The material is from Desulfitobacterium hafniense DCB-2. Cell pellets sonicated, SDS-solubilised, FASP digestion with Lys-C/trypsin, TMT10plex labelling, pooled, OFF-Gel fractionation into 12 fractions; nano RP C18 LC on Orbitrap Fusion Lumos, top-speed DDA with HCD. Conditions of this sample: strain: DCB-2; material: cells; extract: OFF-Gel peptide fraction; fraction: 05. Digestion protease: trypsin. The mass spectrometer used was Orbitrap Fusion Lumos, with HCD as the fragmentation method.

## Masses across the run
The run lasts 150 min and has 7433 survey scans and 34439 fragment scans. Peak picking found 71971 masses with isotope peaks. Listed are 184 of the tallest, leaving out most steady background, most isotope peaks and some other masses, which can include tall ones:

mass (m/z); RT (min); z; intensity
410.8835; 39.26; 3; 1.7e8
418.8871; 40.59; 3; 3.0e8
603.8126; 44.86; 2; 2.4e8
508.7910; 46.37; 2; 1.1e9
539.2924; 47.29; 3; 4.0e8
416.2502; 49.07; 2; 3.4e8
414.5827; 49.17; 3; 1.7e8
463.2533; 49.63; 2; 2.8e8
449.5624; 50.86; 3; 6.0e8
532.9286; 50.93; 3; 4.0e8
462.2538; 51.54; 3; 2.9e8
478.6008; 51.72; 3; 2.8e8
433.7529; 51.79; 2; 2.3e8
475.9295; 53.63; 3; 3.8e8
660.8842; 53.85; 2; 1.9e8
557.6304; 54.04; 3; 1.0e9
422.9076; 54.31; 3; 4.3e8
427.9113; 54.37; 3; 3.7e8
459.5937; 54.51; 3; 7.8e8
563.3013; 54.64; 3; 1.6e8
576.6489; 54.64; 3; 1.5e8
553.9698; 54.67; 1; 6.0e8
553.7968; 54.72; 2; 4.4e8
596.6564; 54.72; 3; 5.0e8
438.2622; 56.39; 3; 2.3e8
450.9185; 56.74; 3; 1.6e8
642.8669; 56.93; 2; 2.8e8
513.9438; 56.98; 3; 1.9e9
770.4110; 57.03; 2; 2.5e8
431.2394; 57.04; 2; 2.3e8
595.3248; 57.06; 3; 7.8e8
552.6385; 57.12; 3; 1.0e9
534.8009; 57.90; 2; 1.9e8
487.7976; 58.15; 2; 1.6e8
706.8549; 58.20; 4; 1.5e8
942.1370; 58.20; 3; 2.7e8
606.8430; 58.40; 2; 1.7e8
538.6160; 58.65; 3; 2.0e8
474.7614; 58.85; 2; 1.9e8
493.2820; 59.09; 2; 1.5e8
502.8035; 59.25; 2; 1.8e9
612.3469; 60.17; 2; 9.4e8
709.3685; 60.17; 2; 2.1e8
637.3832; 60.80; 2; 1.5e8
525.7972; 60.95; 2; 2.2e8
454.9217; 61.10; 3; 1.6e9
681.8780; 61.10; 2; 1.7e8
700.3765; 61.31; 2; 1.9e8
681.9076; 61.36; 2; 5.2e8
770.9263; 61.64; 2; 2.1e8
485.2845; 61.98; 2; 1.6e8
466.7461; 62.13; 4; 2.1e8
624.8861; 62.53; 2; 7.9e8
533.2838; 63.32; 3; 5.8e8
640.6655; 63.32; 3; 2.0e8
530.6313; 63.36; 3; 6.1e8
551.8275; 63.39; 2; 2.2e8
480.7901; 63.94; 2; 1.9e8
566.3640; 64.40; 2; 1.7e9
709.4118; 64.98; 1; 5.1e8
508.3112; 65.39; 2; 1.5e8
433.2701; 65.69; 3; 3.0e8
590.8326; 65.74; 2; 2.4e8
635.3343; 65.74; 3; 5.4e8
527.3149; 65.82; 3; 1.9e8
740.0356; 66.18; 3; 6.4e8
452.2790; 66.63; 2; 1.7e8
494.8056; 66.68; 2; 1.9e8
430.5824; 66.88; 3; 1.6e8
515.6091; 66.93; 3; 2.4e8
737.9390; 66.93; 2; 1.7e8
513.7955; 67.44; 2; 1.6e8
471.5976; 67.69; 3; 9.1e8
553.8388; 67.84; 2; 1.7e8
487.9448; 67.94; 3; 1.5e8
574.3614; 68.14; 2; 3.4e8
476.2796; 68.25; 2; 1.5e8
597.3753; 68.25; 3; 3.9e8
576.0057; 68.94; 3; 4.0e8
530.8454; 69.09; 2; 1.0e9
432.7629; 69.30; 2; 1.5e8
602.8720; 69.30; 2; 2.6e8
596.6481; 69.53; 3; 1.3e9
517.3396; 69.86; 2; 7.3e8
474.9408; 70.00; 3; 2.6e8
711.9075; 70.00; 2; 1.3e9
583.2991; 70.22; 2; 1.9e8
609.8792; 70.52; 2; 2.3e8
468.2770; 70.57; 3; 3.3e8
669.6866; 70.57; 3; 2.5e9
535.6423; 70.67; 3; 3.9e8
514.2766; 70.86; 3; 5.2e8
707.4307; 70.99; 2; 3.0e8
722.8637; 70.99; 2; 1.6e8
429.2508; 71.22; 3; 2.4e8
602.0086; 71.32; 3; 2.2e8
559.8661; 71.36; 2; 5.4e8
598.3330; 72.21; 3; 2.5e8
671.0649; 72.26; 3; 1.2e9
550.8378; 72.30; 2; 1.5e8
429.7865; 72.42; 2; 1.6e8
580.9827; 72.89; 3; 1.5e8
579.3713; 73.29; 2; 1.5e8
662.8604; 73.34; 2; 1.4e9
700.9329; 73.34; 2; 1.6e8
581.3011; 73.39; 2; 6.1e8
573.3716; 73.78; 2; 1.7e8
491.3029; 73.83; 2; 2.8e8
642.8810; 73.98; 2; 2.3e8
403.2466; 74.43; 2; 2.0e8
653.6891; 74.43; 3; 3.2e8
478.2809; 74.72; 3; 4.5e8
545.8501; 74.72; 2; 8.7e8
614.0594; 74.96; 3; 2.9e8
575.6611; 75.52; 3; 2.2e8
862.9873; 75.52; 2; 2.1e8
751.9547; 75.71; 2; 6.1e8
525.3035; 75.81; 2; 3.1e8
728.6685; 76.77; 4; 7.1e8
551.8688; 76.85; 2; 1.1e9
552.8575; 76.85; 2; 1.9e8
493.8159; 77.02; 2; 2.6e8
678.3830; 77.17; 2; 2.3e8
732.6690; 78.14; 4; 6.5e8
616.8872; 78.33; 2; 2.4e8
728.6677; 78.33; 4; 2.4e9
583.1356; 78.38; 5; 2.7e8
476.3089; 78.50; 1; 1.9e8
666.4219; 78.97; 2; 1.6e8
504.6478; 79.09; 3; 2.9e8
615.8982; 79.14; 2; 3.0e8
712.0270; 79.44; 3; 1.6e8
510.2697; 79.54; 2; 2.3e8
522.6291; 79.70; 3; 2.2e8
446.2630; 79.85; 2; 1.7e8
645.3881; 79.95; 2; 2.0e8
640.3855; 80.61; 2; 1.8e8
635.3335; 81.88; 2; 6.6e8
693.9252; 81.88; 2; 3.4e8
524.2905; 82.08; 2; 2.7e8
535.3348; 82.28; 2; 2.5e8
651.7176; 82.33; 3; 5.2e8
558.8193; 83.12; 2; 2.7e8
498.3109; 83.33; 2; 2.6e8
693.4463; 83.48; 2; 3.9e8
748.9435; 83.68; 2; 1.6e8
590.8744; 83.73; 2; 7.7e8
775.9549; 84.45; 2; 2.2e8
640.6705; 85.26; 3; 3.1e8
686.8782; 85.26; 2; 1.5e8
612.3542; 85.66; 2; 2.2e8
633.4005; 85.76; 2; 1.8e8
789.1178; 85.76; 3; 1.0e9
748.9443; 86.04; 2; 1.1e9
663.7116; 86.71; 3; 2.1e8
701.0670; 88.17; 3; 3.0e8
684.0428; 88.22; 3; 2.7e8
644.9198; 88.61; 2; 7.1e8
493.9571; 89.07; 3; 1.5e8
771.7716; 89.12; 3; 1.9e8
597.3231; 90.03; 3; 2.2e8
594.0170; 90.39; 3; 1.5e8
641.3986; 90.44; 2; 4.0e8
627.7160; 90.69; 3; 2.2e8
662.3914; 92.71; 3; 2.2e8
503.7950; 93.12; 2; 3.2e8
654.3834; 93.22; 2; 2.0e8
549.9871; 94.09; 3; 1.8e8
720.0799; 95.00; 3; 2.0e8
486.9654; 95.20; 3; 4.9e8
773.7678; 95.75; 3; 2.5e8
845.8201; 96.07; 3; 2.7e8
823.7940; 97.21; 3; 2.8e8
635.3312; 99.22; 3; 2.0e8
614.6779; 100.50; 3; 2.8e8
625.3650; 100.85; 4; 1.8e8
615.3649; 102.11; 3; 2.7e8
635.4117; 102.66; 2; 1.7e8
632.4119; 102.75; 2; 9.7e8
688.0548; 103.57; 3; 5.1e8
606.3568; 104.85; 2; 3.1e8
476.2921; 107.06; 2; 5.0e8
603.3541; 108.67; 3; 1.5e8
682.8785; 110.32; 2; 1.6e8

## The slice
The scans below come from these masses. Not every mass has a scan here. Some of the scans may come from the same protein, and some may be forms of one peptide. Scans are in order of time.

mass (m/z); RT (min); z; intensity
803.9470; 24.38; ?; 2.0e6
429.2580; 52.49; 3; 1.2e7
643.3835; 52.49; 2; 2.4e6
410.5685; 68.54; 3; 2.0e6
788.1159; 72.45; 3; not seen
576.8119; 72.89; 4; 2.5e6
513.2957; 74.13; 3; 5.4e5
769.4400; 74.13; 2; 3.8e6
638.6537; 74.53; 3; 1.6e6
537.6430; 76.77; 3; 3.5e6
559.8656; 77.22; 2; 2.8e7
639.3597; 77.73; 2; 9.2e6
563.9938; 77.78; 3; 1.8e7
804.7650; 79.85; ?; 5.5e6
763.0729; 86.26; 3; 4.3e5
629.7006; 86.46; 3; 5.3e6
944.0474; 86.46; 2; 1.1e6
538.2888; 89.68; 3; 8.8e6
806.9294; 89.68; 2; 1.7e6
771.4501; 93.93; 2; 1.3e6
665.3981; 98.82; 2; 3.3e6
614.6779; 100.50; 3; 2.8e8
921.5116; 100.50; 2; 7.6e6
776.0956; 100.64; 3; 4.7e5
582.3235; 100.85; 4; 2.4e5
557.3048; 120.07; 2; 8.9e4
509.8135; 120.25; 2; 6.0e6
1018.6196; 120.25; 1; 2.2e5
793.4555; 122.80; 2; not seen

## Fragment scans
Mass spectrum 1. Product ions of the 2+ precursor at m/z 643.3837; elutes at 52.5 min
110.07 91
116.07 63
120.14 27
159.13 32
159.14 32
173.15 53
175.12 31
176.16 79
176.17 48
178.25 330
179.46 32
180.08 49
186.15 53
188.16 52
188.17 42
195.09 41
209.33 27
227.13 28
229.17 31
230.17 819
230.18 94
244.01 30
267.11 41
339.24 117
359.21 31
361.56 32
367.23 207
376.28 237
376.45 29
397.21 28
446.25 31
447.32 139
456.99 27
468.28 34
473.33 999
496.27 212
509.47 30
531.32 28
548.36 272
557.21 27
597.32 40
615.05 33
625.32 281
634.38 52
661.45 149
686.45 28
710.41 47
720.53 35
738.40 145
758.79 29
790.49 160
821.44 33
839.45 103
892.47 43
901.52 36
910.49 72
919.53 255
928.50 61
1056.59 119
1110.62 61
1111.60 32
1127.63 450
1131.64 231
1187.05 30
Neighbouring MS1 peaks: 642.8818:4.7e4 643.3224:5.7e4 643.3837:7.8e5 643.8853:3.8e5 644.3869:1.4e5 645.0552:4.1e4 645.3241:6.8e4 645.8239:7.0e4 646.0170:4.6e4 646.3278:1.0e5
Peak annotations: 110.07 immonium H, 230.17 tag ion, 339.24 a1, 367.23 b1, 376.28 y1, 447.32 y2, 468.28 a2, 496.27 b2, 548.36 y3, 597.32 a3, 625.32 b3, 634.38 precursor-18^2+, 661.45 y4, 710.41 a4, 738.40 b4, 790.49 y5, 821.44 b5-18, 839.45 b5, 892.47 b6-18, 901.52 y6-18, 910.49 b6, 919.53 y6
Suggested sequence: (+229.16)-HEEITAK(+229.16)
Conf.: 99%

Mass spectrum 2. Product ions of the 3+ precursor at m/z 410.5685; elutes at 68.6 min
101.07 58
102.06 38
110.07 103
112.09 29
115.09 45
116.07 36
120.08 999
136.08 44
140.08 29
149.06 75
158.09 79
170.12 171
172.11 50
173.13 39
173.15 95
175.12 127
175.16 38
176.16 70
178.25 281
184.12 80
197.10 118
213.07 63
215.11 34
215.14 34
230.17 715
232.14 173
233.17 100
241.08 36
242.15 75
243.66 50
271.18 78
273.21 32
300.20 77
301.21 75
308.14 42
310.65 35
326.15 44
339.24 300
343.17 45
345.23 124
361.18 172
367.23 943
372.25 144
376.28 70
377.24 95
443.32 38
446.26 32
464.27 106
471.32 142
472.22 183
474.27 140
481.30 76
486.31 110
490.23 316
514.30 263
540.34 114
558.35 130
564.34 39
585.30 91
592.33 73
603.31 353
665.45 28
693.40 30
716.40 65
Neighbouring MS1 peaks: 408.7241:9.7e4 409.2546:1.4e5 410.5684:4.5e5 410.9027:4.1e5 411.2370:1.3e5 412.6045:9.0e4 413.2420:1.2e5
Peak annotations: 102.06 immonium E, 110.07 immonium H, 112.09 immonium R-17, 120.08 immonium F, 184.12 b1^2+, 230.17 tag ion, 271.18 y2-17, 339.24 a1, 343.17 internal-EGR, 345.23 y3, 367.23 b1, 472.22 internal-EEGR, 474.27 y4, 486.31 a2, 514.30 b2, 585.30 y5-18, 603.31 y5, 716.40 y6
Suggested sequence: (+229.16)-HFIEEGRI
Conf.: 98%

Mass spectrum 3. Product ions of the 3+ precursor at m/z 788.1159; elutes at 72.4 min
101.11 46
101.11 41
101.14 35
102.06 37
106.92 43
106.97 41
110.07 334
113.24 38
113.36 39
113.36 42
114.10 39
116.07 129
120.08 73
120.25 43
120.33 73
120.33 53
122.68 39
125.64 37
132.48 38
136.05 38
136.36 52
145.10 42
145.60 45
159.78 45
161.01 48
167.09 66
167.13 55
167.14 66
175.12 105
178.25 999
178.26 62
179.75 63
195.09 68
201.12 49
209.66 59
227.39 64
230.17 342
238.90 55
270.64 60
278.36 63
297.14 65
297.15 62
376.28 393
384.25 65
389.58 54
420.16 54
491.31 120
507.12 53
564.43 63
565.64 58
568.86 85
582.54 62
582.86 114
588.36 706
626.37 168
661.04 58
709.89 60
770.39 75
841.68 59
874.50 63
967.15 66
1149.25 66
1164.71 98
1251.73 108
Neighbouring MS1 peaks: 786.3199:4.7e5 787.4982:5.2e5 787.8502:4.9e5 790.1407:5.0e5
Peak annotations: 102.06 immonium E, 110.07 immonium H, 120.08 immonium F, 230.17 tag ion, 376.28 y1, 491.31 y2, 582.86 b6^2+, 588.36 y3, 626.37 b7^2+, 1164.71 b6, 1251.73 b7
Suggested sequence: (+229.16)-K(+229.16)LFTSESVTEGHPDK(+229.16)
Conf.: 90%

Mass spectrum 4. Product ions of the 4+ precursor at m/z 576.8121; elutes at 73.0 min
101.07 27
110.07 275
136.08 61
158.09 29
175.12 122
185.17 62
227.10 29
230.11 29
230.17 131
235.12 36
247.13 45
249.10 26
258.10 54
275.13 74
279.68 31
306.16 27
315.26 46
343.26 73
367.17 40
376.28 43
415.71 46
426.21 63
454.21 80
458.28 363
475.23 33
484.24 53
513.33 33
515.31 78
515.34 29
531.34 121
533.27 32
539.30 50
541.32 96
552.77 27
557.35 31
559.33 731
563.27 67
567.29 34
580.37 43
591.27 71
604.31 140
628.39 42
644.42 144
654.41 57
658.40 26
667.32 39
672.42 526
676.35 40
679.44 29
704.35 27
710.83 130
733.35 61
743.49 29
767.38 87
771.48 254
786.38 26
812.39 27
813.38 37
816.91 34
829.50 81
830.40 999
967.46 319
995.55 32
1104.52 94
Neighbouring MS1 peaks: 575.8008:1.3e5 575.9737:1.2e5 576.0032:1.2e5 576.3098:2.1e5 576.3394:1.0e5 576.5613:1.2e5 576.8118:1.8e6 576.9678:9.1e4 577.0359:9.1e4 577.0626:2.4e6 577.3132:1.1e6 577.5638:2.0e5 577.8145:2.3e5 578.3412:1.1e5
Peak annotations: 101.07 immonium Q, 110.07 immonium H, 158.09 y1-17, 175.12 y1, 227.10 internal-PE, 230.11 internal-TQ, 230.17 tag ion, 235.12 internal-HP, 247.13 internal-HH-28, 275.13 internal-HH, 315.26 a1, 343.26 b1, 367.17 internal-TQH, 415.71 y7^2+, 454.21 internal-STQH, 458.28 b2, 475.23 y8-18^2+, 484.24 y8^2+, 531.34 a3, 533.27 y4, 541.32 b3-18, 552.77 y9^2+, 559.33 b3, 604.31 y5, 644.42 a4, 654.41 b4-18, 667.32 y11^2+, 672.42 b4, 710.83 y12^2+, 733.35 y6, 743.49 a5, 767.38 y13^2+, 771.48 b5, 812.39 y7-18, 813.38 y7-17, 816.91 y14^2+, 830.40 y7, 967.46 y8, 1104.52 y9
Suggested sequence: (+229.16)-IDTIVISTQHHPEATQER
Conf.: 99%

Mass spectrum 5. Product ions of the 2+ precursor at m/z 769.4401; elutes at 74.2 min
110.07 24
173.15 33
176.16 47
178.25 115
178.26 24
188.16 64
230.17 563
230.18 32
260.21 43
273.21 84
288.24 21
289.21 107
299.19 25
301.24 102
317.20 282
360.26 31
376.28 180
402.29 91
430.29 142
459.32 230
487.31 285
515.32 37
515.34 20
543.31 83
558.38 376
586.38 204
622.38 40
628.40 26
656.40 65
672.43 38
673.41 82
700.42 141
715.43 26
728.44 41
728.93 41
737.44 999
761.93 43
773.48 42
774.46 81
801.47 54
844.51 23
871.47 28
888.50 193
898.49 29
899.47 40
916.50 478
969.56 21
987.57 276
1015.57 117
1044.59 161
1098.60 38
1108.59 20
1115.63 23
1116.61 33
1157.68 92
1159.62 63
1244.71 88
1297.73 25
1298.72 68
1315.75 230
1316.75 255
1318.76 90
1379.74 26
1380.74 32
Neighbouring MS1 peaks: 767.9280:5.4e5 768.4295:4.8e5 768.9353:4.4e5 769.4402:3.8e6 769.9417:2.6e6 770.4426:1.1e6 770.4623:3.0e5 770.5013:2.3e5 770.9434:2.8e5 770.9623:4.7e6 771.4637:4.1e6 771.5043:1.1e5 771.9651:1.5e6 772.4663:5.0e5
Peak annotations: 230.17 tag ion, 289.21 a1, 317.20 b1, 376.28 y1, 402.29 a2, 430.29 b2, 459.32 a3, 487.31 b3, 558.38 a4, 586.38 b4, 622.38 y3, 672.43 a5, 673.41 y4-64, 700.42 b5, 737.44 precursor-64^2+, 773.48 a6, 774.46 y5-64, 801.47 b6, 888.50 a7, 898.49 b7-18, 899.47 b7-17, 916.50 b7, 987.57 a8, 1015.57 b8, 1044.59 y8-64, 1098.60 b9-64, 1108.59 y8, 1157.68 y9-64
Suggested sequence: (+229.16)-SLGVNTDVM(+15.99)K(+229.16)
Conf.: 99%

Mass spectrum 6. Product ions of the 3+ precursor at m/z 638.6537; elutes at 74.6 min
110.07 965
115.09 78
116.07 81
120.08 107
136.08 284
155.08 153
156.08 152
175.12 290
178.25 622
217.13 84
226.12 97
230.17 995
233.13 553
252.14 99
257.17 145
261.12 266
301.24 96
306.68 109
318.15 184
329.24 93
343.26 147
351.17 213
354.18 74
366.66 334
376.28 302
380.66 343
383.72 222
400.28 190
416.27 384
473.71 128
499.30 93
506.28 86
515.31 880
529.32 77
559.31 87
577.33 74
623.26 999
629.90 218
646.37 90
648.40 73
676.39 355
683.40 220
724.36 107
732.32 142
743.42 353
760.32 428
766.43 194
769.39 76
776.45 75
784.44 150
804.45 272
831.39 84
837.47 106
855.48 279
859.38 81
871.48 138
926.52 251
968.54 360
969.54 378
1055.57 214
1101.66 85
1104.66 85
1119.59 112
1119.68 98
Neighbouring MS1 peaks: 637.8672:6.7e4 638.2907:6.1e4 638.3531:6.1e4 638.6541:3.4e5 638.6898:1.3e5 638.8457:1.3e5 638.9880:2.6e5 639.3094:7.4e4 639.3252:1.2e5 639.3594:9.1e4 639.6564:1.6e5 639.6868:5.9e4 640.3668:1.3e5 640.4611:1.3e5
Peak annotations: 110.07 immonium H, 120.08 immonium F, 175.12 y1, 226.12 internal-PGA, 230.17 tag ion, 380.66 b4^2+, 473.71 b6^2+, 499.30 y5, 623.26 b3, 646.37 y6, 732.32 a4, 743.42 y7, 760.32 b4, 831.39 a5, 859.38 b5, 871.48 y9, 968.54 y10, 969.54 y10 13C, 1055.57 y11
Suggested sequence: (+229.16)-DM(+31.99)DHVSPGAPFGPGIR
Conf.: 85%

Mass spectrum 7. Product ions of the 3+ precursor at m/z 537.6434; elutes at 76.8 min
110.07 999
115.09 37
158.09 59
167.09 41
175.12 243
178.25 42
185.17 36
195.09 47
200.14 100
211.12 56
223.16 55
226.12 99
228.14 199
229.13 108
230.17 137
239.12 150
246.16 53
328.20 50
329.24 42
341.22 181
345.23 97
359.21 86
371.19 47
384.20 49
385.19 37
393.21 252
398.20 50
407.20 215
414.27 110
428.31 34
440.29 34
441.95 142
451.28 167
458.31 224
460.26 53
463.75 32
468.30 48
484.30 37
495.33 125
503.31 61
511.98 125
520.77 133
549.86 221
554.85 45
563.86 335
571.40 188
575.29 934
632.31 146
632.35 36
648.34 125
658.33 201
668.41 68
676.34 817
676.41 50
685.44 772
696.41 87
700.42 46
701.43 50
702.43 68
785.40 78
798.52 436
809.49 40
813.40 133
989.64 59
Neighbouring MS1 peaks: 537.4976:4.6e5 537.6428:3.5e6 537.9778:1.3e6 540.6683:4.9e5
Peak annotations: 110.07 immonium H, 158.09 y1-17, 175.12 y1, 200.14 internal-IN-28, 211.12 internal-TH-28, 228.14 internal-IN, 229.13 y2-17, 230.17 tag ion, 239.12 internal-TH, 246.16 y2, 328.20 y3-17, 341.22 internal-INI, 345.23 y3, 359.21 b1, 398.20 b5-18^2+, 407.20 b5^2+, 440.29 internal-NILV, 458.31 y4, 460.26 b2, 463.75 b6^2+, 468.30 y8^2+, 520.77 b7^2+, 571.40 y5, 575.29 b3, 648.34 a4, 658.33 b4-18, 668.41 y6-17, 676.34 b4, 685.44 y6, 785.40 a5, 798.52 y7, 813.40 b5
Suggested sequence: (+229.16)-ETDTHINILVAR
Conf.: 99%

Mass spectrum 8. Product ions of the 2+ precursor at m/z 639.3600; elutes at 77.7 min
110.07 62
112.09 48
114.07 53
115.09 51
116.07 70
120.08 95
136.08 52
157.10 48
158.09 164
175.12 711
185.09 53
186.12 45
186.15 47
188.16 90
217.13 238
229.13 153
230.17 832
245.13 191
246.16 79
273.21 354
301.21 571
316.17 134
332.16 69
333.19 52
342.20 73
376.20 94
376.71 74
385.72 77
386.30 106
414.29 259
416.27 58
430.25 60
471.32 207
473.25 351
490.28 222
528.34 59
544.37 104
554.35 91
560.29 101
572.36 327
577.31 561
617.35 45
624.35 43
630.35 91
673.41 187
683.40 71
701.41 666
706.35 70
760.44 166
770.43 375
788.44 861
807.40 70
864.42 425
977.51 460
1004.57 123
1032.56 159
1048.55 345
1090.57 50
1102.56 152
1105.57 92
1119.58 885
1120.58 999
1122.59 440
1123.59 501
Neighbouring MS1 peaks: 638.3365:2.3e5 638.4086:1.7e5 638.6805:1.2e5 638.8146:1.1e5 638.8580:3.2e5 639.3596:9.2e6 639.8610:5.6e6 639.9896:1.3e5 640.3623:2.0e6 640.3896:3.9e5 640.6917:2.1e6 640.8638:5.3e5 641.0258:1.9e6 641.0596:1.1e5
Peak annotations: 112.09 immonium R-17, 120.08 immonium F, 157.10 internal-SP-28, 158.09 y1-17, 175.12 y1, 185.09 internal-SP, 217.13 internal-PF-28, 229.13 y2-17, 230.17 tag ion, 245.13 internal-PF, 246.16 y2, 273.21 a1, 301.21 b1, 316.17 internal-PFA, 332.16 internal-SPF, 376.20 y3-17, 386.30 a2, 414.29 b2, 471.32 b3, 473.25 y4-17, 490.28 y4, 544.37 a4, 554.35 b4-18, 560.29 y5-17, 572.36 b4, 577.31 y5, 630.35 precursor-18^2+, 673.41 a5, 683.40 b5-18, 701.41 b5, 706.35 y6, 760.44 a6, 770.43 b6-18, 788.44 b6, 807.40 y7, 864.42 y8, 977.51 y9, 1004.57 a8, 1032.56 b8
Suggested sequence: (+229.16)-ALGTESPFAR
Conf.: 99%

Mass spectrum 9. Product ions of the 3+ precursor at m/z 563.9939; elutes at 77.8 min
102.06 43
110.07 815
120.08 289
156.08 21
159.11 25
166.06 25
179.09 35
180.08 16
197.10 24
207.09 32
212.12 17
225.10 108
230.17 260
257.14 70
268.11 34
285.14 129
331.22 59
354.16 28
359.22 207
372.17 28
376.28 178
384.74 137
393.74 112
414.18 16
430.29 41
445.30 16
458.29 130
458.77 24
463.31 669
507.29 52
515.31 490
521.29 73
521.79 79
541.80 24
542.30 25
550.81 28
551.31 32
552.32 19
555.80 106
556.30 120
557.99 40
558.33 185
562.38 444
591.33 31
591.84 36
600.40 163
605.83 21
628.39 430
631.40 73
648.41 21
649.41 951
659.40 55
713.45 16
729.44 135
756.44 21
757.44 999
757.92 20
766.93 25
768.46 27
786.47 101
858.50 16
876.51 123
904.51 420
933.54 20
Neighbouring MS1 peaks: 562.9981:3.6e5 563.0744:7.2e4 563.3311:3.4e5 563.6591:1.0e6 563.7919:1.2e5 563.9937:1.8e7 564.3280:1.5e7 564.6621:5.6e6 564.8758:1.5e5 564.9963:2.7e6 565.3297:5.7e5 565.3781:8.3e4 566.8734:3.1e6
Peak annotations: 102.06 immonium E, 110.07 immonium H, 120.08 immonium F, 197.10 internal-HS-28, 207.09 internal-HS-18, 225.10 internal-HS, 230.17 tag ion, 257.14 internal-FH-28, 285.14 internal-FH, 331.22 a1, 354.16 internal-FHS-18, 359.22 b1, 372.17 internal-FHS, 376.28 y1, 384.74 y5-18^2+, 393.74 y5^2+, 414.18 internal-EFH, 430.29 a2, 445.30 y2-18, 458.29 b2, 463.31 y2, 515.31 b3, 521.29 b7^2+, 521.79 b7^2+ 13C, 555.80 b8-18^2+, 556.30 b8-18^2+ 13C, 557.99 precursor-18^3+, 562.38 y3, 600.40 a4, 628.39 b4, 631.40 y4-18, 649.41 y4, 729.44 a5, 757.44 b5, 768.46 y5-18, 786.47 y5, 876.51 a6, 904.51 b6, 933.54 y6
Suggested sequence: (+229.16)-EVGIEFHSVSK(+229.16)
Conf.: 99%

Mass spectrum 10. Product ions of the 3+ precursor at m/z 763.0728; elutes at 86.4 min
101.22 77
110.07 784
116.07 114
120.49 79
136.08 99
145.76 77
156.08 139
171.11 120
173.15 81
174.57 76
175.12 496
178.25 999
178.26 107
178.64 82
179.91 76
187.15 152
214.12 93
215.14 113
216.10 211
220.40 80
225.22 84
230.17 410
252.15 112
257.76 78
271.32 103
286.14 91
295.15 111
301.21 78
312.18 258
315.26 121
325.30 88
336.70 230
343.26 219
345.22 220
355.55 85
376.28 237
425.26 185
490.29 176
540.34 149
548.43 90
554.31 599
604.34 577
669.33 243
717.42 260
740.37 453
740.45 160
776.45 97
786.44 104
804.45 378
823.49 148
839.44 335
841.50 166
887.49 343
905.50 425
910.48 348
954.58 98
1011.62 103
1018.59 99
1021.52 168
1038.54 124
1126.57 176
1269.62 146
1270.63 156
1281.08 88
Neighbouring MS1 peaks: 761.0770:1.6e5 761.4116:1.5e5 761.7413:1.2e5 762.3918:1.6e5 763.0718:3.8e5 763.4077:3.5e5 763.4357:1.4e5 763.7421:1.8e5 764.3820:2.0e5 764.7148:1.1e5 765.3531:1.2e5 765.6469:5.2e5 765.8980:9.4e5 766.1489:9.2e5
Peak annotations: 110.07 immonium H, 171.11 internal-IG, 175.12 y1, 187.15 internal-TI-28, 215.14 internal-TI, 216.10 internal-SQ, 230.17 tag ion, 286.14 internal-VAD, 295.15 y2-17, 312.18 y2, 315.26 a1, 343.26 b1, 425.26 y3, 490.29 b2, 540.34 b3-64, 554.31 y4, 604.34 b3, 669.33 y5, 717.42 b4, 740.37 y6, 740.45 b5-64, 786.44 b5-18, 804.45 b5, 839.44 y7, 841.50 b6-64, 887.49 b6-18, 905.50 b6, 910.48 y8, 954.58 b7-64, 1018.59 b7, 1021.52 y9-17, 1038.54 y9, 1269.62 y12, 1270.63 y12 13C
Suggested sequence: (+229.16)-LM(+15.99)NISTIGSSQAVADELHR
Conf.: 99%

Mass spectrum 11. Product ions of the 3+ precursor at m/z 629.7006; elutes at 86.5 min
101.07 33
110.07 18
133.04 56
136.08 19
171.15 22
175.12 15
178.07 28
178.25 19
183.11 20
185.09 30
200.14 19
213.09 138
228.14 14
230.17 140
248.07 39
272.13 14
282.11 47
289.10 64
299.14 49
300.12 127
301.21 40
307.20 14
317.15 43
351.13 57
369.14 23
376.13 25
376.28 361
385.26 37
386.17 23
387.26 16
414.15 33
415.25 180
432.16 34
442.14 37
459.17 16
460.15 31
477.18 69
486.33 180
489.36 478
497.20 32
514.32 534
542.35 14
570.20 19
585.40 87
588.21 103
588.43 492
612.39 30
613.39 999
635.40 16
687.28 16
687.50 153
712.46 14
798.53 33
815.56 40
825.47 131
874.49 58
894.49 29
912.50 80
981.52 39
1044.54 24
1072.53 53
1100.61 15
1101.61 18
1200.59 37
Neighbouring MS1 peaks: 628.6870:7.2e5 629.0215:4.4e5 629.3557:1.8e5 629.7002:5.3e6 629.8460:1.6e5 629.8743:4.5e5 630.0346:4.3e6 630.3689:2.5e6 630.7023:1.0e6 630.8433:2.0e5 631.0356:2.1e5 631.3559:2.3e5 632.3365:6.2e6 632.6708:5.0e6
Peak annotations: 101.07 immonium Q, 133.04 immonium C(cam), 185.09 internal-PD-28, 200.14 internal-QV-28, 213.09 internal-PD, 228.14 internal-QV, 230.17 tag ion, 248.07 internal-SC(+57.02), 282.11 internal-PDS-18, 289.10 internal-C(+57.02)Q, 300.12 internal-PDS, 301.21 b1, 376.13 internal-SC(+57.02)Q, 376.28 y1, 387.26 a2, 415.25 b2, 460.15 internal-PDSC(+57.02), 486.33 a3, 489.36 y2, 514.32 b3, 585.40 a4, 588.21 internal-PDSC(+57.02)Q, 588.43 y3, 613.39 b4, 687.28 internal-PDSC(+57.02)QV, 687.50 y4, 798.53 y5-17, 815.56 y5, 825.47 b6, 894.49 b7-18, 912.50 b7, 1044.54 a8, 1072.53 b8, 1200.59 b9
Suggested sequence: (+229.16)-ANVVPDSC(+57.02)QVVLK(+229.16)
Conf.: 99%

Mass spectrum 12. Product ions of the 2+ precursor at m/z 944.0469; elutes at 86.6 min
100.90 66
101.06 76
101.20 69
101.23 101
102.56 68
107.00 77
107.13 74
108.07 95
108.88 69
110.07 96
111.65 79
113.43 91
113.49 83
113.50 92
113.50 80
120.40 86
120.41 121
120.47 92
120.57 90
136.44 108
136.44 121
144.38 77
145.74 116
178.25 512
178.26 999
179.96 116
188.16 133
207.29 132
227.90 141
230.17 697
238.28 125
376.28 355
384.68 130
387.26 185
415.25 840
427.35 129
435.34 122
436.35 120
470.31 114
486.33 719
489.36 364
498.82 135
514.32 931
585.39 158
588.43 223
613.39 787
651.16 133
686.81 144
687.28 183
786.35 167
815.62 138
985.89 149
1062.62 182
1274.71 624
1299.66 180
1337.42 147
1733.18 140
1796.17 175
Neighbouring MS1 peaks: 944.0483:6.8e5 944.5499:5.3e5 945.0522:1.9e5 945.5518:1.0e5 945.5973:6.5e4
The same neutral mass as scan 11, in a different charge state and at about the same time. The peaks in common include scan 11's b2, b3, b4, y1, y2 and y3.
Peak annotations: 230.17 tag ion, 376.28 y1, 387.26 a2, 415.25 b2, 486.33 a3, 489.36 y2, 514.32 b3, 585.39 a4, 588.43 y3, 613.39 b4, 687.28 internal-PDSC(+57.02)QV, 1062.62 y7, 1274.71 y9, 1299.66 b10
Suggested sequence: (+229.16)-ANVVPDSC(+57.02)QVVLK(+229.16)
Conf.: 99%

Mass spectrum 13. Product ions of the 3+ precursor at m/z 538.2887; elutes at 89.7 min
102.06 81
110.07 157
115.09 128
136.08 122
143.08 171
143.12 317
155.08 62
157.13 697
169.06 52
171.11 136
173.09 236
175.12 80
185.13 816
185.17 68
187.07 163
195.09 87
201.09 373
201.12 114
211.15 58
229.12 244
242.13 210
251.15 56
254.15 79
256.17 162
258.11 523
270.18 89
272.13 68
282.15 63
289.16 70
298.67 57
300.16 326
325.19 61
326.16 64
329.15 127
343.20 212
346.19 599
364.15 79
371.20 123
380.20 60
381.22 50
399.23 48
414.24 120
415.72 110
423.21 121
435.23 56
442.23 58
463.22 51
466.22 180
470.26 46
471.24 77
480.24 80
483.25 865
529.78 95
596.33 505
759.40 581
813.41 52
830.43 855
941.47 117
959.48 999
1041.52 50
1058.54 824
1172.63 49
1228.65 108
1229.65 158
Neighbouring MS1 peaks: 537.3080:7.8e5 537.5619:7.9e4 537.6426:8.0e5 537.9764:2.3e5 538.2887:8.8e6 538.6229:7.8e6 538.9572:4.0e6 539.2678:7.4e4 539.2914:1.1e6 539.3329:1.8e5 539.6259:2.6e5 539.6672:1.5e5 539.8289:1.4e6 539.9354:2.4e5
Peak annotations: 102.06 immonium E, 110.07 immonium H, 115.09 internal-AA-28, 136.08 immonium Y, 143.08 internal-AA, 143.12 internal-GI-28, 157.13 a2, 169.06 internal-EG-18, 171.11 internal-GI, 173.09 internal-AE-28, 175.12 y1, 185.13 b2, 187.07 internal-EG, 195.09 internal-HG, 201.09 internal-AE, 201.12 internal-VE-28, 229.12 internal-VE, 242.13 y5^2+, 251.15 internal-IH, 256.17 b3, 258.11 internal-AEG, 270.18 internal-GIV, 272.13 internal-AAE, 282.15 internal-EGI-18, 289.16 y3, 298.67 y6^2+, 300.16 internal-EGI, 329.15 internal-AAEG, 346.19 y4, 364.15 internal-EAY, 371.20 internal-AEGI, 380.20 y7^2+, 399.23 internal-EGIV, 414.24 a5, 415.72 y8^2+, 442.23 b5, 463.22 internal-VEAY, 466.22 y5-17, 471.24 y9-18^2+, 480.24 y9^2+, 483.25 y5, 529.78 y10^2+, 596.33 y6, 759.40 y7, 813.41 y8-17, 830.43 y8, 941.47 y9-18, 959.48 y9, 1041.52 y10-17, 1058.54 y10, 1228.65 y12, 1229.65 y12 13C
Suggested sequence: IAAEGIVEAYIHGGGR
Conf.: 99%

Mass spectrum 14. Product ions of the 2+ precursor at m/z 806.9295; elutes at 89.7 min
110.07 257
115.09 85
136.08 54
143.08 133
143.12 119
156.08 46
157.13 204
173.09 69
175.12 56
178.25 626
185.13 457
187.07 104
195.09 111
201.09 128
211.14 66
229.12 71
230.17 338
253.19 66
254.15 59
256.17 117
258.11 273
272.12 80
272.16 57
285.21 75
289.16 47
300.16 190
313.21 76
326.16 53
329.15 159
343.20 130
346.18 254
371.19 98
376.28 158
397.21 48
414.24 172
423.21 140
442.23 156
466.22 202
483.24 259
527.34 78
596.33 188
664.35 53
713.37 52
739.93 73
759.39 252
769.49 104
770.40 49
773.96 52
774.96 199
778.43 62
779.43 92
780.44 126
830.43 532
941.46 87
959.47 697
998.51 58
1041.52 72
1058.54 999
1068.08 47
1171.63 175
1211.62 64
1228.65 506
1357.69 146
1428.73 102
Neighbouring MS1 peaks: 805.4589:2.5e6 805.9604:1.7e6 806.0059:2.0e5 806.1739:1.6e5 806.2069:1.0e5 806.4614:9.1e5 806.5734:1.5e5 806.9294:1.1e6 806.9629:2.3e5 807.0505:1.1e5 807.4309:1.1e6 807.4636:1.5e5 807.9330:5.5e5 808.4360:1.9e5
Same neutral mass as scan 13, at another charge and at about the same time. Shared peaks include that scan's y4, y5, y6, y7, y8, y9, y10 and y12.
Peak annotations: 110.07 immonium H, 115.09 internal-AA-28, 136.08 immonium Y, 143.08 internal-AA, 157.13 a2, 173.09 internal-AE-28, 175.12 y1, 185.13 b2, 187.07 internal-EG, 195.09 internal-HG, 201.09 internal-AE, 229.12 internal-VE, 256.17 b3, 258.11 internal-AEG, 272.12 internal-AAE, 289.16 y3, 300.16 internal-EGI, 329.15 internal-AAEG, 346.18 y4, 371.19 internal-AEGI, 414.24 a5, 442.23 b5, 466.22 y5-17, 483.24 y5, 596.33 y6, 759.39 y7, 830.43 y8, 941.46 y9-18, 959.47 y9, 1041.52 y10-17, 1058.54 y10, 1171.63 y11, 1211.62 y12-17, 1228.65 y12, 1357.69 y13, 1428.73 y14
Suggested sequence: IAAEGIVEAYIHGGGR
Conf.: 99%

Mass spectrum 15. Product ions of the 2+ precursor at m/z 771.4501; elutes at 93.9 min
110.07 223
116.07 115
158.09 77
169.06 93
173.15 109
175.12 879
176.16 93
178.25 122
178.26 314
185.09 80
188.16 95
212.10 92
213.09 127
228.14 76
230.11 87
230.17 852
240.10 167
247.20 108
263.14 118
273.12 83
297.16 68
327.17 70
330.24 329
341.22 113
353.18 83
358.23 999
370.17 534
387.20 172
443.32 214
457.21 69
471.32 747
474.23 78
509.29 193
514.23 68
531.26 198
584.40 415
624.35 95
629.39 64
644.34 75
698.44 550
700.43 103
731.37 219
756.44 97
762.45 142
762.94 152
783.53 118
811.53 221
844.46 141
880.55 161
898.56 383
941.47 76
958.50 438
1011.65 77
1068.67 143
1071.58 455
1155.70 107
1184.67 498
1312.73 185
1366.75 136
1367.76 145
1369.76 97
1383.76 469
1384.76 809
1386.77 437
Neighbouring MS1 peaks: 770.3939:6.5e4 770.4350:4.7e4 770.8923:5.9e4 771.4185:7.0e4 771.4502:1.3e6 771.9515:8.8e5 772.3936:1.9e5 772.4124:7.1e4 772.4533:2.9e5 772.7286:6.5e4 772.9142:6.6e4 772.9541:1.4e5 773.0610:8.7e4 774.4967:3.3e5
Peak annotations: 158.09 y1-17, 175.12 y1, 185.09 internal-SP, 213.09 internal-PD, 228.14 internal-IN, 230.17 tag ion, 273.12 y2-17, 330.24 a1, 341.22 internal-LIN, 358.23 b1, 370.17 y3-17, 387.20 y3, 443.32 a2, 457.21 y4-17, 471.32 b2, 474.23 y4, 514.23 y5-17, 531.26 y5, 584.40 b3, 644.34 y6, 698.44 b4, 731.37 y7, 762.45 precursor-18^2+, 762.94 precursor-17^2+, 783.53 a5, 811.53 b5, 844.46 y8, 880.55 b6-18, 898.56 b6, 941.47 y9-17, 958.50 y9, 1011.65 b7, 1068.67 b8, 1071.58 y10, 1155.70 b9, 1184.67 y11
Suggested sequence: (+229.16)-QLINLSIGSPDR
Conf.: 99%

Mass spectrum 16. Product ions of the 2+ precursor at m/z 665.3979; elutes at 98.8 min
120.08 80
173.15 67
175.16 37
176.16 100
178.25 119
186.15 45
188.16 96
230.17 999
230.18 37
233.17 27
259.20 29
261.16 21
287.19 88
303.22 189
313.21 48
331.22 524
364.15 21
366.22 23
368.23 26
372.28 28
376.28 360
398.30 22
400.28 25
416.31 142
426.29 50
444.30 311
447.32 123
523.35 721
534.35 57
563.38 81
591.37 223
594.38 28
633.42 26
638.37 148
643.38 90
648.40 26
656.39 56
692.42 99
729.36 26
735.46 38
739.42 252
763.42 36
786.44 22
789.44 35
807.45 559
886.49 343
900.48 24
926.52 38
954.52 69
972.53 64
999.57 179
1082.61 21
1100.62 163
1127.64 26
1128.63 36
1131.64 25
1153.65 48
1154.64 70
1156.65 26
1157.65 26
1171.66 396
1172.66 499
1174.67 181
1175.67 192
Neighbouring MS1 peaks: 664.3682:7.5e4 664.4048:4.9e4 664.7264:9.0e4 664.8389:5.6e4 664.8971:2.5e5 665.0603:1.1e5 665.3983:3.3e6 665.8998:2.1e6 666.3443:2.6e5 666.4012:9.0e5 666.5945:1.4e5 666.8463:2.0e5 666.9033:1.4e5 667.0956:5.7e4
Peak annotations: 120.08 immonium F, 230.17 tag ion, 233.17 internal-IF-28, 261.16 internal-IF, 303.22 a1, 331.22 b1, 364.15 internal-FTD, 376.28 y1, 416.31 a2, 426.29 b2-18, 444.30 b2, 523.35 y2, 563.38 a3, 591.37 b3, 638.37 y3, 656.39 precursor-18^2+, 692.42 b4, 739.42 y4, 789.44 b5-18, 807.45 b5, 886.49 y5, 926.52 a6, 954.52 b6, 999.57 y6
Suggested sequence: (+229.16)-TIFTDFK(+229.16)
Conf.: 99%

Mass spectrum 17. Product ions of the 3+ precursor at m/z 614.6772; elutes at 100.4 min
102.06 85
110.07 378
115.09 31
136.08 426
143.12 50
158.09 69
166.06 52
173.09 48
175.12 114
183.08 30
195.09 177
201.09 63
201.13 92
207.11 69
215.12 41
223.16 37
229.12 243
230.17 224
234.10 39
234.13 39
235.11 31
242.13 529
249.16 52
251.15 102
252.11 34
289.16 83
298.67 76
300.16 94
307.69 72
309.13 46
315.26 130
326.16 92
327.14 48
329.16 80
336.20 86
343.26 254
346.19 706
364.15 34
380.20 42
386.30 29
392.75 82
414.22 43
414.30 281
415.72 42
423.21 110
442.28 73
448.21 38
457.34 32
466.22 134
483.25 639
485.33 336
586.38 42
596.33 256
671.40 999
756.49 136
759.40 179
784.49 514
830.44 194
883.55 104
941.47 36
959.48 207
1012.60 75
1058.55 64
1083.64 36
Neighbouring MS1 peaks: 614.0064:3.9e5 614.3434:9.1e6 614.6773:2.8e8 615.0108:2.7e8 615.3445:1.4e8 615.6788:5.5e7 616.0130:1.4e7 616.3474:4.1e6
Against scan 14, the neutral mass is about 229.17 Da heavier. Recurring here: that scan's y3, y4, y5, y6, y7, y8, y9 and y10. Shifted by that mass: that scan's b2 to 414.30, b3 to 485.33, b5 to 671.40.
Peak annotations: 102.06 immonium E, 110.07 immonium H, 136.08 immonium Y, 158.09 y1-17, 173.09 internal-AE-28, 175.12 y1, 183.08 internal-AE-18, 195.09 internal-HG, 201.09 internal-AE, 201.13 internal-VE-28, 207.11 internal-AY-28, 215.12 y2-17, 223.16 internal-IH-28, 229.12 internal-VE, 230.17 tag ion, 235.11 internal-AY, 242.13 y5^2+, 251.15 internal-IH, 252.11 internal-HGG, 289.16 y3, 298.67 y6^2+, 300.16 internal-EGI, 309.13 internal-HGGG, 315.26 a1, 329.16 y4-17, 343.26 b1, 346.19 y4, 364.15 internal-EAY, 380.20 y7^2+, 386.30 a2, 414.22 internal-YIH, 414.30 b2, 415.72 y8^2+, 457.34 a3, 466.22 y5-17, 483.25 y5, 485.33 b3, 596.33 y6, 671.40 b5, 756.49 a6, 759.40 y7, 784.49 b6, 830.44 y8, 883.55 b7, 941.47 y9-18, 959.48 y9, 1012.60 b8, 1058.55 y10, 1083.64 b9
Suggested sequence: (+229.16)-IAAEGIVEAYIHGGGR
Conf.: 99%

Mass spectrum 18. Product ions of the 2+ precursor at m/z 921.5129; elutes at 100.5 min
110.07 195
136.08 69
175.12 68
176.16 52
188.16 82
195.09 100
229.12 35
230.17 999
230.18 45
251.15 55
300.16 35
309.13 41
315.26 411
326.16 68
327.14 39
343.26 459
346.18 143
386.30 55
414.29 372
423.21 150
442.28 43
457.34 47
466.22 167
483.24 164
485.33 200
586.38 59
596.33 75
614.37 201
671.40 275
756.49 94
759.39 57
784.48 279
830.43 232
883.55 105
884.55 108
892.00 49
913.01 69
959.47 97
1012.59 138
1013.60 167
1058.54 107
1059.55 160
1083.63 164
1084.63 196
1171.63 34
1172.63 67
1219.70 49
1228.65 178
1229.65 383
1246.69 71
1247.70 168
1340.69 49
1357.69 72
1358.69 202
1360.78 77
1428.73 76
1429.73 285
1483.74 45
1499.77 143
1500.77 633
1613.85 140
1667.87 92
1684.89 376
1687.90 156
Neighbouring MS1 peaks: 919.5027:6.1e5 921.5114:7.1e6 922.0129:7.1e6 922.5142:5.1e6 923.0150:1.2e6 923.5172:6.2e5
Same neutral mass as scan 17, in a different charge state and at about the same time. Recurring here: scan 17's y1, y4, y5, y6, y7, y8, y9 and y10.
Peak annotations: 110.07 immonium H, 136.08 immonium Y, 175.12 y1, 195.09 internal-HG, 229.12 internal-VE, 230.17 tag ion, 251.15 internal-IH, 300.16 internal-EGI, 309.13 internal-HGGG, 315.26 a1, 343.26 b1, 346.18 y4, 386.30 a2, 414.29 b2, 457.34 a3, 466.22 y5-17, 483.24 y5, 485.33 b3, 586.38 a4, 596.33 y6, 614.37 b4, 671.40 b5, 756.49 a6, 759.39 y7, 784.48 b6, 830.43 y8, 883.55 b7, 884.55 b7 13C, 959.47 y9, 1012.59 b8, 1013.60 b8 13C, 1058.54 y10, 1083.63 b9, 1084.63 b9 13C, 1171.63 y11, 1228.65 y12, 1246.69 b10, 1357.69 y13, 1428.73 y14, 1499.77 y15
Suggested sequence: (+229.16)-IAAEGIVEAYIHGGGR
Conf.: 99%

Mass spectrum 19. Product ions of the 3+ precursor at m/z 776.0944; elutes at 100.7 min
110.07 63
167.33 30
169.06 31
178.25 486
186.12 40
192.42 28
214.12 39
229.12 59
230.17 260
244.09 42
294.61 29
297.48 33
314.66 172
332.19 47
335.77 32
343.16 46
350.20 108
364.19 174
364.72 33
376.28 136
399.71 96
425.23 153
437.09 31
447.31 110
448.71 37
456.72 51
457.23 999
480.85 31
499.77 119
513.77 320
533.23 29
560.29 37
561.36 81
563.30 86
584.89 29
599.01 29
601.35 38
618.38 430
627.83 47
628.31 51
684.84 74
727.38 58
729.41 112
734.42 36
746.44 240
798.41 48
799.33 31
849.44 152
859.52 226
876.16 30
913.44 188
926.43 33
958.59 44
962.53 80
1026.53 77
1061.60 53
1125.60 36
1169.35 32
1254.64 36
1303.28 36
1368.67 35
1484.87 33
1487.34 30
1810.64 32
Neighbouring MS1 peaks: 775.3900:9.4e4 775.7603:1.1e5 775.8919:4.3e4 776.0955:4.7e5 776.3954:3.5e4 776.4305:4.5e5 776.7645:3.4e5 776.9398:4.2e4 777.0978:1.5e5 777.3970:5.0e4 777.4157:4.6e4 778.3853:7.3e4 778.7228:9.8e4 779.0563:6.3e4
Peak annotations: 110.07 immonium H, 186.12 internal-NV-28, 214.12 internal-NV, 229.12 internal-DL, 230.17 tag ion, 244.09 internal-EN, 314.66 b3^2+, 343.16 internal-VEN, 364.19 b4^2+, 376.28 y1, 399.71 b5^2+, 447.31 y2, 448.71 b6-17^2+, 457.23 b6^2+, 513.77 b7^2+, 561.36 y3, 563.30 b8^2+, 601.35 y4-17, 618.38 y4, 627.83 b9^2+, 628.31 b3, 684.84 b10^2+, 727.38 b4, 729.41 y5-17, 734.42 b5-64, 746.44 y5, 798.41 b5, 849.44 b6-64, 859.52 y6, 913.44 b6, 958.59 y7, 962.53 b7-64, 1026.53 b7, 1061.60 b8-64, 1125.60 b8, 1254.64 b9, 1368.67 b10
Suggested sequence: (+229.16)-M(+15.99)HNVADLVENVIQGNAK(+229.16)
Conf.: 99%

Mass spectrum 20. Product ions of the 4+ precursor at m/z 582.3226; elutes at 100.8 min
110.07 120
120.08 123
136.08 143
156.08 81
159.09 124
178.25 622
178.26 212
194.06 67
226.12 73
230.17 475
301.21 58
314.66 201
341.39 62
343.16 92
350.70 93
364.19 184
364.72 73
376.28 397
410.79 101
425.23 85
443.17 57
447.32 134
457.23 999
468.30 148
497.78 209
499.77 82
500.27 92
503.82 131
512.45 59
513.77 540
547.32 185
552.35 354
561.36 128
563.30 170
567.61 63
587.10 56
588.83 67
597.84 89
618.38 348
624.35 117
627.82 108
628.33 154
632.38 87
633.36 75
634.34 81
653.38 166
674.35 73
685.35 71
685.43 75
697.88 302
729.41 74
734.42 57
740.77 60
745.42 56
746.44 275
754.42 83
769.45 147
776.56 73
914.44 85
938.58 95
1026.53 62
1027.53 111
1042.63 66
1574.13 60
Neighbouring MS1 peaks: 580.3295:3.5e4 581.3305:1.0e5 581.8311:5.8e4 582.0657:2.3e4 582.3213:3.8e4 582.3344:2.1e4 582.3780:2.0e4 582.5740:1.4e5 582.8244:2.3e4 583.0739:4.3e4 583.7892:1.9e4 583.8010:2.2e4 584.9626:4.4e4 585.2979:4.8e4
The same neutral mass as scan 19, in a different charge state and at about the same time. Shared peaks include that scan's b7^2+, b8^2+, b9^2+, y1, y2, y3, y4 and y5.
Peak annotations: 110.07 immonium H, 230.17 tag ion, 314.66 b3^2+, 343.16 internal-VEN, 364.19 b4^2+, 376.28 y1, 447.32 y2, 457.23 b6^2+, 513.77 b7^2+, 561.36 y3, 563.30 b8^2+, 618.38 y4, 627.82 b9^2+, 628.33 b9^2+ 13C, 729.41 y5-17, 734.42 b5-64, 746.44 y5, 1026.53 b7
Suggested sequence: (+229.16)-M(+15.99)HNVADLVENVIQGNAK(+229.16)
Conf.: 99%

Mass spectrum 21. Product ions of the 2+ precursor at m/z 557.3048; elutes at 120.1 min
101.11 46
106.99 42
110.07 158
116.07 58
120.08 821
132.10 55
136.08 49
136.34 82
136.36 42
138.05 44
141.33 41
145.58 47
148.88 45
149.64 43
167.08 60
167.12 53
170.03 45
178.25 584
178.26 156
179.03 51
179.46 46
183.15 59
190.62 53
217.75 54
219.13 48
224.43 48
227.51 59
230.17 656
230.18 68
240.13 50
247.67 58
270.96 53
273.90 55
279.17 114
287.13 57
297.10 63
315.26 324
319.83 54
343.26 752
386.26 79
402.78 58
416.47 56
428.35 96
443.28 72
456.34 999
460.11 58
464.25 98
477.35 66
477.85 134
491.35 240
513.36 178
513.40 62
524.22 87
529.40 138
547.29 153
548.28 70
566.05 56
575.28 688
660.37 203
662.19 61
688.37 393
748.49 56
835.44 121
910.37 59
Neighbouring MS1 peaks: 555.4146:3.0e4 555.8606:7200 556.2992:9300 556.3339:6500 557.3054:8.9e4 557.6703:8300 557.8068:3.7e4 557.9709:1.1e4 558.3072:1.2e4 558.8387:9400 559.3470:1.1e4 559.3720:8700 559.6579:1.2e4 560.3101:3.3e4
Peak annotations: none
Suggested sequence: unidentified

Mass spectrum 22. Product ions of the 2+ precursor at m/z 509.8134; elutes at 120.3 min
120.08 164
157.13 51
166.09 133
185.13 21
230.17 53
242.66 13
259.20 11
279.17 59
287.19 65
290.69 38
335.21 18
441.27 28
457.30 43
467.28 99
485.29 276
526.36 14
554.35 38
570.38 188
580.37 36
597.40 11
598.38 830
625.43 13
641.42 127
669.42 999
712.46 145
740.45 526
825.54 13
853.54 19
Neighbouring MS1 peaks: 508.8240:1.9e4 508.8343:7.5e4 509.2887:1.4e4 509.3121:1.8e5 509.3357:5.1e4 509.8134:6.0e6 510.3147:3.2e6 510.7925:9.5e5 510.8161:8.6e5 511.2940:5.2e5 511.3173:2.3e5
Peak annotations: 120.08 immonium F, 157.13 internal-LA-28, 166.09 y1, 185.13 internal-LA, 230.17 tag ion, 259.20 a1, 279.17 y2, 287.19 b1, 457.30 a3, 467.28 b3-18, 485.29 b3, 570.38 a4, 580.37 b4-18, 598.38 b4, 641.42 a5, 669.42 b5, 712.46 a6, 740.45 b6, 825.54 a7, 853.54 b7
Suggested sequence: (+229.16)-GPTLAALF
Conf.: 99%

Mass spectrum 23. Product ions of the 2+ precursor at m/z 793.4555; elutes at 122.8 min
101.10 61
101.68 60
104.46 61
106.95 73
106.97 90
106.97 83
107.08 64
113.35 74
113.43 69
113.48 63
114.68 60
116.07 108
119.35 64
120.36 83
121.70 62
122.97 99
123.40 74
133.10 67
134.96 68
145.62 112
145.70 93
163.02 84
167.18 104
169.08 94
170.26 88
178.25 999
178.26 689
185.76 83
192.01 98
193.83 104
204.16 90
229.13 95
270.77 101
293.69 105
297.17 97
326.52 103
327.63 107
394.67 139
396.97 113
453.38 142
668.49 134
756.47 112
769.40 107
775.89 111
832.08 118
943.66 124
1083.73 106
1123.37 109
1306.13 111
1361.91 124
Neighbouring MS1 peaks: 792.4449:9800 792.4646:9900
Peak annotations: none
Suggested sequence: no reliable match

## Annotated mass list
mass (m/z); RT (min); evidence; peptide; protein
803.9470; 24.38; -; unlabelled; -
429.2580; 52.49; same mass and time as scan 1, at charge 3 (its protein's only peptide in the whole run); (+229.16)-HEEITAK(+229.16); Heat shock protein Hsp20 (B8FPS7) (rests on one peptide)
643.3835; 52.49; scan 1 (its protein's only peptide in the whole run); (+229.16)-HEEITAK(+229.16); Heat shock protein Hsp20 (B8FPS7) (rests on one peptide)
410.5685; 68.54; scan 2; (+229.16)-HFIEEGRI; Uncharacterized protein (B8FV48)
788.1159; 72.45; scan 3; (+229.16)-K(+229.16)LFTSESVTEGHPDK(+229.16); metK
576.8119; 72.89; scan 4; (+229.16)-IDTIVISTQHHPEATQER; metK
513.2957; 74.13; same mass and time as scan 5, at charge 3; (+229.16)-SLGVNTDVM(+15.99)K(+229.16); Inner-membrane translocator (B8FXD4)
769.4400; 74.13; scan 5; (+229.16)-SLGVNTDVM(+15.99)K(+229.16); Inner-membrane translocator (B8FXD4)
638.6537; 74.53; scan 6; (+229.16)-DM(+31.99)DHVSPGAPFGPGIR; Dipeptidase (B8FX75)
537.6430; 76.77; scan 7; (+229.16)-ETDTHINILVAR; Uncharacterized protein (B8FV48)
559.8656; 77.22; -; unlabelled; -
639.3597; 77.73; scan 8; (+229.16)-ALGTESPFAR; mreB
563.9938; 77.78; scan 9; (+229.16)-EVGIEFHSVSK(+229.16); Aminotransferase class I and II (B8G060)
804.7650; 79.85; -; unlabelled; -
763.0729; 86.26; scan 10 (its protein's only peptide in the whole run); (+229.16)-LM(+15.99)NISTIGSSQAVADELHR; Methyl-accepting chemotaxis sensory transducer (B8FZV8) (rests on one peptide)
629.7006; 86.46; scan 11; (+229.16)-ANVVPDSC(+57.02)QVVLK(+229.16); Dipeptidase (B8FX75)
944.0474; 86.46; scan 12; (+229.16)-ANVVPDSC(+57.02)QVVLK(+229.16); Dipeptidase (B8FX75)
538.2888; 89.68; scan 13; IAAEGIVEAYIHGGGR; tsf
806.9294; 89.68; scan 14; IAAEGIVEAYIHGGGR; tsf
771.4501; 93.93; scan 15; (+229.16)-QLINLSIGSPDR; Aminotransferase class I and II (B8G060)
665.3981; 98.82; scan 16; (+229.16)-TIFTDFK(+229.16); Inner-membrane translocator (B8FXD4)
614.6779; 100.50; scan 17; (+229.16)-IAAEGIVEAYIHGGGR; tsf
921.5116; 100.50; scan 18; (+229.16)-IAAEGIVEAYIHGGGR; tsf
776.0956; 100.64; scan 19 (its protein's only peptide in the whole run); (+229.16)-M(+15.99)HNVADLVENVIQGNAK(+229.16); Cobalamin B12-binding domain protein (B8FZI0) (rests on one peptide)
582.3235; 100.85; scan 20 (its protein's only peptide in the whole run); (+229.16)-M(+15.99)HNVADLVENVIQGNAK(+229.16); Cobalamin B12-binding domain protein (B8FZI0) (rests on one peptide)
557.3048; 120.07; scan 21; unlabelled; -
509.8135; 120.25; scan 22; (+229.16)-GPTLAALF; Dipeptidase (B8FX75)
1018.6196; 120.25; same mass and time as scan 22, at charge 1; (+229.16)-GPTLAALF; Dipeptidase (B8FX75)
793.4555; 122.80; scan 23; unlabelled; -

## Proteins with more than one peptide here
- Scans 2 and 7: 2 peptides of Uncharacterized protein (Dhaf_0628, B8FV48). These scans cover residues 351-362 and 472-479 of its 479 residues.
- Scans 3 and 4: 2 peptides of S-adenosylmethionine synthase (metK, B8FSB9). These scans cover residues 4-18 and 192-209 of its 396 residues.
- Scans 5 and 16: 2 peptides of Inner-membrane translocator (Dhaf_2829, B8FXD4). These scans cover residues 119-125 and 174-183 of its 309 residues.
- Scans 6, 11, 12 and 22: 3 peptides of Dipeptidase (Dhaf_2770, B8FX75). These scans cover residues 32-47, 121-128 and 212-224 of its 467 residues.
- Scans 9 and 15: 2 peptides of Aminotransferase class I and II (Dhaf_3098, B8G060). These scans cover residues 30-41 and 227-237 of its 388 residues.